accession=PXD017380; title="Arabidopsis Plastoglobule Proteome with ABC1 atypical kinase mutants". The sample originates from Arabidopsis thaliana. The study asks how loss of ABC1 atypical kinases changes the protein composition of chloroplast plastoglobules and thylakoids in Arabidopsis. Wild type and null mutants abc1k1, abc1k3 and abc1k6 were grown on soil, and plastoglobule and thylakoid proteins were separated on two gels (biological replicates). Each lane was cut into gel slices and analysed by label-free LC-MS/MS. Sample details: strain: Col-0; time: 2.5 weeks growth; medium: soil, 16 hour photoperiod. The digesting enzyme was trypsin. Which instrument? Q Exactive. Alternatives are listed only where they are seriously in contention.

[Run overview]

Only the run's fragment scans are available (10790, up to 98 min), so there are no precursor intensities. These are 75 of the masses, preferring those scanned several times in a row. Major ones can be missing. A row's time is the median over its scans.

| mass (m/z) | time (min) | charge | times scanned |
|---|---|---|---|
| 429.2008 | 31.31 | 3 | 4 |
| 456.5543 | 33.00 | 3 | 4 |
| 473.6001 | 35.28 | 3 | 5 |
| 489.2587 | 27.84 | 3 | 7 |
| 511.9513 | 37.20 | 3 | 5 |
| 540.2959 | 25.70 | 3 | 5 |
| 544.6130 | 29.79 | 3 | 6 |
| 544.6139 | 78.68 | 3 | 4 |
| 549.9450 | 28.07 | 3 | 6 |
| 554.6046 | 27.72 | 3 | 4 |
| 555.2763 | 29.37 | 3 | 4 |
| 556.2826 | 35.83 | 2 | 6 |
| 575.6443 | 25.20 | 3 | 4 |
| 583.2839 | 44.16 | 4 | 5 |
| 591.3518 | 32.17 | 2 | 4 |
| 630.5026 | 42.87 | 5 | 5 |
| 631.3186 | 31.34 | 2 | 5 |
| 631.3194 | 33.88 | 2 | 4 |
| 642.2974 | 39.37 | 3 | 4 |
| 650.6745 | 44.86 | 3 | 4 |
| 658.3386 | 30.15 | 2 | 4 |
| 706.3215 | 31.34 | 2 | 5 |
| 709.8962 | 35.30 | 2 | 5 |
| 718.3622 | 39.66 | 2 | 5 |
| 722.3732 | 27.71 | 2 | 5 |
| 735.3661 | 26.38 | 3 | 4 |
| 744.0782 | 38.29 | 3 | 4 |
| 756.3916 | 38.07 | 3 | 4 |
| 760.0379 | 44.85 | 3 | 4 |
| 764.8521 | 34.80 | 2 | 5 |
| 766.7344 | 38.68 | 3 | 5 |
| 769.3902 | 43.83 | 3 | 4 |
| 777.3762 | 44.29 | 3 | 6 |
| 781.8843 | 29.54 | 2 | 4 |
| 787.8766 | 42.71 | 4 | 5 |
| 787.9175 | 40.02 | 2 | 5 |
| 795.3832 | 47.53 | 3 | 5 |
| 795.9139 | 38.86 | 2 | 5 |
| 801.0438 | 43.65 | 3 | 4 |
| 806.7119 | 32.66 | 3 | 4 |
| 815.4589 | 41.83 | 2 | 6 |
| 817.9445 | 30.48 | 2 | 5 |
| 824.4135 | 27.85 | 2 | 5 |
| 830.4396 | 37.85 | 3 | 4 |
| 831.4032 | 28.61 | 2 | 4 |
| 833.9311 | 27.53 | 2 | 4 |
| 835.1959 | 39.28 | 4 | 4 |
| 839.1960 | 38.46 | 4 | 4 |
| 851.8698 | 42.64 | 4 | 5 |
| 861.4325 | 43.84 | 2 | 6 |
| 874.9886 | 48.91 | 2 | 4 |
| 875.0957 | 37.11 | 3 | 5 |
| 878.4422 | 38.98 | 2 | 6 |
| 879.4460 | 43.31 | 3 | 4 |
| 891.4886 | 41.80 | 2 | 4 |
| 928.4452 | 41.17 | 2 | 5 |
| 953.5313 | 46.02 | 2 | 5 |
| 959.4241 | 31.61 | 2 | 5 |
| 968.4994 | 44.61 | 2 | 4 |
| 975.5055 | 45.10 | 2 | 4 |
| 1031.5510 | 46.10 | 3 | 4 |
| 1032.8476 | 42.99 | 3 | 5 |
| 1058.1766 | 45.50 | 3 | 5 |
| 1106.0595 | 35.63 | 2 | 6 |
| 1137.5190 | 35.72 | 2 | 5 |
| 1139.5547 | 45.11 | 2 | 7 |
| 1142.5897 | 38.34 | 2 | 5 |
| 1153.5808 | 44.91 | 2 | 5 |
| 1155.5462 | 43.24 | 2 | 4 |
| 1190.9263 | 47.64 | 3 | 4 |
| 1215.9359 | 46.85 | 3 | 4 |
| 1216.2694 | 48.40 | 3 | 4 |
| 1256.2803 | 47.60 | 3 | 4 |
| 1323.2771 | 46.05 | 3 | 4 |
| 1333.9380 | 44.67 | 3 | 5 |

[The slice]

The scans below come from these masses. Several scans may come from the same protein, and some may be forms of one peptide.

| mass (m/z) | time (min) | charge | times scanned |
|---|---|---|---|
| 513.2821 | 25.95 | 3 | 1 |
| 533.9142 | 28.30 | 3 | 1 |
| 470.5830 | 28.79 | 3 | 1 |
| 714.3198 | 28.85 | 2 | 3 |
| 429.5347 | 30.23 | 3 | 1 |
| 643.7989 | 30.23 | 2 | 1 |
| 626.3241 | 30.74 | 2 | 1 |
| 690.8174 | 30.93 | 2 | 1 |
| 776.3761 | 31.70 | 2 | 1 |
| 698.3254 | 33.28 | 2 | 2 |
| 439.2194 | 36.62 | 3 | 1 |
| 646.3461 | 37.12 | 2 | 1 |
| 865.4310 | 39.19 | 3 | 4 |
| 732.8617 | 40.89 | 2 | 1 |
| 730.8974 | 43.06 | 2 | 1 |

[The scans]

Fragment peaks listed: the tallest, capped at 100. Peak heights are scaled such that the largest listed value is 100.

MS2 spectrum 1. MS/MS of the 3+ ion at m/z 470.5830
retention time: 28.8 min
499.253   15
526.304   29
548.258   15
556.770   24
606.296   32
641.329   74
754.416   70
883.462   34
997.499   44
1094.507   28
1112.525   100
Candidates: {"VVVDNELDLEHK": "very high"}
Source protein: Probable plastid-lipid-associated protein 10, chloroplastic (PAP10, Q8W4F1)
What each peak is:
- y8²⁺, 499.253
- y4, 526.304
- y9-NH3²⁺, 548.258
- y9²⁺, 556.770
- y10²⁺, 606.296
- y5, 641.329
- y6, 754.416
- y7, 883.462
- y8, 997.499
- y9-H2O, 1094.507
- y9, 1112.525

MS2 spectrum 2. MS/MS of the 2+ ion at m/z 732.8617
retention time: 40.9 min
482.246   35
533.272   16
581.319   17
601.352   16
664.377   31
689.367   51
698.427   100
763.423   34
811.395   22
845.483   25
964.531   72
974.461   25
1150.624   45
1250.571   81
Candidates: {"TIEFYTEVFGMK": "high"}
Source protein: Lactoylglutathione lyase GLX1 (GLX1, O65398)
What each peak is:
- y4, 482.246
- y5, 581.319
- y7, 811.395
- y8, 974.461
- y10, 1250.571

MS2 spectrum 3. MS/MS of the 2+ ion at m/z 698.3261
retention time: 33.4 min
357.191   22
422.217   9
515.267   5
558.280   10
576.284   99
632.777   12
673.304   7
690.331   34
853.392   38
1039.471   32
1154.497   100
Candidates: {"LQDWYNPGSMGK": "high"}
Source protein: Photosystem I chlorophyll a/b-binding protein 3-1, chloroplastic (LHCA3, Q9SY97)
What each peak is:
- y6, 576.284
- y11-H2O²⁺, 632.777
- y7-NH3, 673.304
- y7, 690.331
- y8, 853.392
- y9, 1039.471
- y10, 1154.497

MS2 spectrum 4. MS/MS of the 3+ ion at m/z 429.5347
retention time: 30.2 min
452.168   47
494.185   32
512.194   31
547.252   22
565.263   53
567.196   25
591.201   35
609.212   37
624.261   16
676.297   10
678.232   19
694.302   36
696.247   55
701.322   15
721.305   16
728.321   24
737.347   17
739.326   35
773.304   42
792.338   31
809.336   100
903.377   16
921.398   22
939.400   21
Candidates: {"AYIEALNEDPK with an aluminium ion in place of three protons (+23.958 Da) (unlocalised)": "low"}
Source protein: Protein THYLAKOID FORMATION 1, chloroplastic (THF1, Q9SKT0), if the peptide is right
What each peak is:
- int(ALNE(+23.96)), 452.168
- y4-H2O, 494.185
- y4, 512.194
- y5-NH3, 609.212
- y6-H2O, 721.305
- y6, 739.326
- y7-H2O, 792.338
- y8-H2O, 921.398
- y8, 939.400

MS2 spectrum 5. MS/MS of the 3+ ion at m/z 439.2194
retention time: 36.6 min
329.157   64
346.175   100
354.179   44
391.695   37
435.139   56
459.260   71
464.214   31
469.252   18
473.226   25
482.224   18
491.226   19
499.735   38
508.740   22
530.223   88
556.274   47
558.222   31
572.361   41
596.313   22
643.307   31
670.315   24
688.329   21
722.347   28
Candidates: {"WLAYGEIINGR + an aluminium ion in place of three protons (+23.958 Da) (site open)": "high"}
Source protein: Photosystem I chlorophyll a/b-binding protein 3-1, chloroplastic (LHCA3, Q9SY97)
What each peak is:
- y3-NH3, 329.157
- y6-H2O²⁺, 354.179
- y7²⁺, 391.695
- y4, 459.260
- y8-H2O²⁺, 464.214
- y8²⁺, 473.226
- y9-H2O²⁺, 499.735
- y9²⁺, 508.740
- y10-H2O²⁺, 556.274
- y5, 572.361

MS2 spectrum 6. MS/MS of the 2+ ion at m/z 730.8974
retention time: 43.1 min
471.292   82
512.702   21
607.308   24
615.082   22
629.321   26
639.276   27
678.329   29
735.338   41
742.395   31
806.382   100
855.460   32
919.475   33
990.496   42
Candidates: {"FAM(+15.99)LGAAGAIAPEIL": "moderate"}
Source protein: Photosystem I chlorophyll a/b-binding protein 3-1, chloroplastic (LHCA3, Q9SY97), if the peptide is right
What each peak is:
- b7, 678.329
- b8, 735.338
- b9, 806.382
- b10, 919.475
- b11, 990.496

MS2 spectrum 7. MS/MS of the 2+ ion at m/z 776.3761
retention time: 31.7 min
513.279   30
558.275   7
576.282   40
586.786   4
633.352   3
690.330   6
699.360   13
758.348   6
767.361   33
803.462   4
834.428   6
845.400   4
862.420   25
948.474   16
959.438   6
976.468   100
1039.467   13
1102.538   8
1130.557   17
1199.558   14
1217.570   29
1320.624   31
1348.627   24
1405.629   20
Against scan 3, the neutral mass is about 156.10 Da heavier. Shared peaks include that scan's y6, y7 and y9.
Candidates: {"RLQDWYNPGSMGK": "very high"}
Source protein: Photosystem I chlorophyll a/b-binding protein 3-1, chloroplastic (LHCA3, Q9SY97)
What each peak is:
- b4, 513.279
- y6-H2O, 558.275
- y6, 576.282
- y7, 690.330
- b5, 699.360
- parent-H2O²⁺, 767.361
- a6, 834.428
- b6-NH3, 845.400
- b6, 862.420
- a7, 948.474
- b7-NH3, 959.438
- b7, 976.468
- y9, 1039.467
- b9, 1130.557
- b10-H2O, 1199.558
- b10, 1217.570
- a11, 1320.624
- b11, 1348.627
- b12, 1405.629

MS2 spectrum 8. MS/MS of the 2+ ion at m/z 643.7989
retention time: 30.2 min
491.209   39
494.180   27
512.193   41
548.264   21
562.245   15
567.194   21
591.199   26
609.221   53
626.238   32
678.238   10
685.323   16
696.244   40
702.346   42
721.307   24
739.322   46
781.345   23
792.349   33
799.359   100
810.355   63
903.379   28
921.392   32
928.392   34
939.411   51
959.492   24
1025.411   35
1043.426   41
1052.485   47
Candidates: {"AYIEALNEDPK with an aluminium ion in place of three protons (+23.958 Da); the site is not settled": "high"}
Source protein: Protein THYLAKOID FORMATION 1, chloroplastic (THF1, Q9SKT0)
What each peak is:
- y4-H2O, 494.180
- y4, 512.193
- b5, 548.264
- y5-NH3, 609.221
- y5, 626.238
- y6-H2O, 721.307
- y6, 739.322
- y7-H2O, 792.349
- y7, 810.355
- y8-H2O, 921.392
- b8, 928.392
- y8, 939.411
- b9-H2O, 1025.411
- b9, 1043.426
- y9, 1052.485

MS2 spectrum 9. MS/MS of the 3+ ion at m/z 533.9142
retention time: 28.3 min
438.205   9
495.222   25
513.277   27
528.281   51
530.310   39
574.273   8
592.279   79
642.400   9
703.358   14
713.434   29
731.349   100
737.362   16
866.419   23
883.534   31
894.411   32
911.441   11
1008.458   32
Candidates: {"RLQDW(+31.99)YNPGSM(+15.99)GK": "high"}
Source protein: Photosystem I chlorophyll a/b-binding protein 3-1, chloroplastic (LHCA3, Q9SY97)
What each peak is:
- y4, 438.205
- y5, 495.222
- b4, 513.277
- y6-CH4SO, 528.281
- y6-H2O, 574.273
- y6, 592.279
- a5, 703.358
- b5, 731.349
- a6, 866.419
- b6, 894.411
- b7, 1008.458

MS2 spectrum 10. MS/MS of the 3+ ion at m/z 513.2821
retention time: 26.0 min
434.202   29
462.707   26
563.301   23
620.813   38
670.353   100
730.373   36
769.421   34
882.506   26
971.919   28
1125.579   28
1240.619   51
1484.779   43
Compared with scan 1, the neutral mass is about 128.10 Da heavier. Moved by the same mass, divided by the ion's charge: scan 1's y6 to 882.506 (y7 here), y8 to 1125.579 (y9 here), y8²⁺ to 563.301 (y9²⁺ here), y9 to 1240.619 (y10 here), y9²⁺ to 620.813 (y10²⁺ here).
Candidates: {"VVVDNELDLEHKK": "high"}
Source protein: Probable plastid-lipid-associated protein 10, chloroplastic (PAP10, Q8W4F1)
What each peak is:
- y9²⁺, 563.301
- y10²⁺, 620.813
- y11²⁺, 670.353
- b7, 769.421
- y7, 882.506
- y9, 1125.579
- y10, 1240.619

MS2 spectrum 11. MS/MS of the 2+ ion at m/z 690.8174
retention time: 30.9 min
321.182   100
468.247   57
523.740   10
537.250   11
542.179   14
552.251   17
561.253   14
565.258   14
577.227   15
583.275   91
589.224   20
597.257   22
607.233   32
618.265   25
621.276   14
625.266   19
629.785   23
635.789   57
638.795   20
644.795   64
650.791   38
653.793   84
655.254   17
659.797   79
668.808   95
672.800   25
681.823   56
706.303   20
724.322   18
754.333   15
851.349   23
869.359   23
Candidates: {"SQTSASLVDFSSK, carrying an aluminium ion in place of three protons (+23.958 Da) at an undetermined site": "low"}
Source protein: Protein THYLAKOID FORMATION 1, chloroplastic (THF1, Q9SKT0), if the peptide is right
What each peak is:
- y3, 321.182
- y4, 468.247
- y10-H2O²⁺, 523.740
- y11²⁺, 583.275
- y5-H2O, 589.224
- y5, 607.233
- y12-NH3²⁺, 638.795
- y6, 706.303

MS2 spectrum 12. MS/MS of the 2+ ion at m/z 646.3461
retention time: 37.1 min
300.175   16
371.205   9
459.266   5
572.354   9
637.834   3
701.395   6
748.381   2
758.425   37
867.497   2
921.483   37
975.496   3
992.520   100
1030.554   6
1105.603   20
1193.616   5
Candidates: {"WLAYGEIINGR": "very high"}
Source protein: Photosystem I chlorophyll a/b-binding protein 3-1, chloroplastic (LHCA3, Q9SY97)
What each peak is:
- b2, 300.175
- b3, 371.205
- y4, 459.266
- y5, 572.354
- parent-NH3²⁺, 637.834
- y6, 701.395
- y7, 758.425
- y8, 921.483
- y9-NH3, 975.496
- y9, 992.520
- y10, 1105.603

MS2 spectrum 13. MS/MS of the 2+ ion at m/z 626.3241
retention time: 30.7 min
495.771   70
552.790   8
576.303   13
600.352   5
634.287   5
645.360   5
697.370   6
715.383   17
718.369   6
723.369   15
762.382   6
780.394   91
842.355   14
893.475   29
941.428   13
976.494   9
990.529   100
Candidates: {"FNPLGFGKDEK": "very high"}
Source protein: Photosystem I chlorophyll a/b-binding protein 3-1, chloroplastic (LHCA3, Q9SY97)
What each peak is:
- y9²⁺, 495.771
- y10²⁺, 552.790
- y5, 576.303
- int(PLGFGK), 600.352
- y6, 723.369
- y7-H2O, 762.382
- y7, 780.394
- y8, 893.475
- b9, 976.494
- y9, 990.529

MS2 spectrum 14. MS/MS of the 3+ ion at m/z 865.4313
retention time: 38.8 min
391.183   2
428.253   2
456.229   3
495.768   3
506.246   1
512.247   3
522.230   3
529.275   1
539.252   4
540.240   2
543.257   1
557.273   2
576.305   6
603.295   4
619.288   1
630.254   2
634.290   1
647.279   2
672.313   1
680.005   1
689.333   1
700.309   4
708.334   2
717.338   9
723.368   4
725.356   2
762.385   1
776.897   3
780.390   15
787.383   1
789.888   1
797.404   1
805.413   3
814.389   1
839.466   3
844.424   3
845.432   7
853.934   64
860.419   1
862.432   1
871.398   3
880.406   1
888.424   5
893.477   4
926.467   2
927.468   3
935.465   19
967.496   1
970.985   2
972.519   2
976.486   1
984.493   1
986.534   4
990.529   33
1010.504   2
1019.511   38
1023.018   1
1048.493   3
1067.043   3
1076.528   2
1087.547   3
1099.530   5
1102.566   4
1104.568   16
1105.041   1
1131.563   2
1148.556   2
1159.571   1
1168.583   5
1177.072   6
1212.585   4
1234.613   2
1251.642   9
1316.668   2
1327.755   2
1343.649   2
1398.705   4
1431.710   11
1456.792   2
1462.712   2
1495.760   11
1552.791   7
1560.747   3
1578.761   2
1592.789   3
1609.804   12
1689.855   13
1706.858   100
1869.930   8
Compared with scan 13, the neutral mass is about 1342.64 Da heavier. Recurring here: that scan's y5, y6, y7, y8, y9 and y9²⁺.
Candidates: {"GLAGSGNPAYPGGPFFNPLGFGKDEK": "very high"}
Source protein: Photosystem I chlorophyll a/b-binding protein 3-1, chloroplastic (LHCA3, Q9SY97)
What each peak is:
- y3, 391.183
- y9²⁺, 495.768
- a7, 529.275
- b7-H2O, 539.252
- b7-NH3, 540.240
- int(PAYPGG), 543.257
- b7, 557.273
- y5, 576.305
- int(PFFNP), 603.295
- b9-NH3, 708.334
- y6, 723.368
- b9, 725.356
- y7-H2O, 762.385
- y14²⁺, 776.897
- y7, 780.390
- y15²⁺, 805.413
- y16²⁺, 853.934
- b10-NH3, 871.398
- b10, 888.424
- y8, 893.477
- y17-H2O²⁺, 926.467
- y17²⁺, 935.465
- y18²⁺, 970.985
- y9-H2O, 972.519
- y9, 990.529
- y19-H2O²⁺, 1010.504
- y19²⁺, 1019.511
- y20²⁺, 1076.528
- y10-NH3, 1087.547
- b13, 1099.530
- b23²⁺, 1102.566
- y10, 1104.568
- y21²⁺, 1105.041
- y22²⁺, 1148.556
- y23²⁺, 1177.072
- y24²⁺, 1212.585
- y11-NH3, 1234.613
- y11, 1251.642
- b15, 1343.649
- y12, 1398.705
- y13, 1495.760
- y14, 1552.791
- y15-NH3, 1592.789
- y15, 1609.804
- y16, 1706.858
- y17, 1869.930

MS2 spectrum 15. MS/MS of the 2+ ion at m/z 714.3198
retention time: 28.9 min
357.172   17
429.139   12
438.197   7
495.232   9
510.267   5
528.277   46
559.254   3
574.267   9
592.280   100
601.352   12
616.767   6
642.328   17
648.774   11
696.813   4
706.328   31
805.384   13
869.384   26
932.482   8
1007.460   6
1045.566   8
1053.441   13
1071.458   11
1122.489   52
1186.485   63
Compared with scan 9, the neutral mass is about 172.10 Da lighter. Shared peaks include scan 9's y4, y5 and y6. Shifted by that mass: scan 9's b5 to 559.254 (b4 here).
Candidates: {"LQDW(+15.99)YNPGSM(+15.99)GK": "moderate", "LQDW(+15.99)YNP(+15.99)GSMGK": "very low"}
The fragments leave the site open.
Source protein: Photosystem I chlorophyll a/b-binding protein 3-1, chloroplastic (LHCA3, Q9SY97)
What each peak is for the leading candidate:
- b3, 357.172
- y4, 438.197
- y5, 495.232
- y6-CH4SO, 528.277
- b4, 559.254
- y6-H2O, 574.267
- y6, 592.280
- y11-H2O²⁺, 648.774
- y7, 706.328
- y8-CH4SO, 805.384
- y8, 869.384
- y9-CH4SO, 1007.460
- y9-H2O, 1053.441
- y9, 1071.458
- y10-CH4SO, 1122.489
- y10, 1186.485

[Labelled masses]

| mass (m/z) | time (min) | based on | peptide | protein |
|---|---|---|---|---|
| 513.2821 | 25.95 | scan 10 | VVVDNELDLEHKK | PAP10 |
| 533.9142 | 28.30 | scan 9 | RLQDW(+31.99)YNPGSM(+15.99)GK | LHCA3 |
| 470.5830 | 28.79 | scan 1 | VVVDNELDLEHK | PAP10 |
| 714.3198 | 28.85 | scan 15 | LQDW(+15.99)YNPGSM(+15.99)GK (site uncertain) | LHCA3 |
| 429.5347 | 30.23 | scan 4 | AYIEALNEDPK, carrying an aluminium ion in place of three protons (+23.958 Da) at an undetermined site (only a guess) | THF1, if the peptide is right |
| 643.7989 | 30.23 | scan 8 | AYIEALNEDPK with an aluminium ion in place of three protons (+23.958 Da) (unlocalised) | THF1 |
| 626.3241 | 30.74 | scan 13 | FNPLGFGKDEK | LHCA3 |
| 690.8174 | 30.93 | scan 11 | SQTSASLVDFSSK and an aluminium ion in place of three protons (+23.958 Da), position not fixed by the fragments (only a guess) | THF1, if the peptide is right |
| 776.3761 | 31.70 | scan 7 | RLQDWYNPGSMGK | LHCA3 |
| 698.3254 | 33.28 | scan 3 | LQDWYNPGSMGK | LHCA3 |
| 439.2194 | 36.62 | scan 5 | WLAYGEIINGR + an aluminium ion in place of three protons (+23.958 Da) (site open) | LHCA3 |
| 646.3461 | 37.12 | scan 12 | WLAYGEIINGR | LHCA3 |
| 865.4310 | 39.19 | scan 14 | GLAGSGNPAYPGGPFFNPLGFGKDEK | LHCA3 |
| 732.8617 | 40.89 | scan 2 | TIEFYTEVFGMK | GLX1 |
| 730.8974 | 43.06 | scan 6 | FAM(+15.99)LGAAGAIAPEIL (uncertain) | LHCA3, if the peptide is right |

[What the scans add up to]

- Scans 1 and 10: 2 peptides of Probable plastid-lipid-associated protein 10, chloroplastic (PAP10, Q8W4F1). These scans cover residues 52-64 of its 284 residues.
- Scans 3, 5, 7, 9, 12, 13, 14 and 15: 5 peptides of Photosystem I chlorophyll a/b-binding protein 3-1, chloroplastic (LHCA3, Q9SY97). These scans cover residues 95-105, 170-182 and 191-216 of its 273 residues. Scan 6 may belong here too.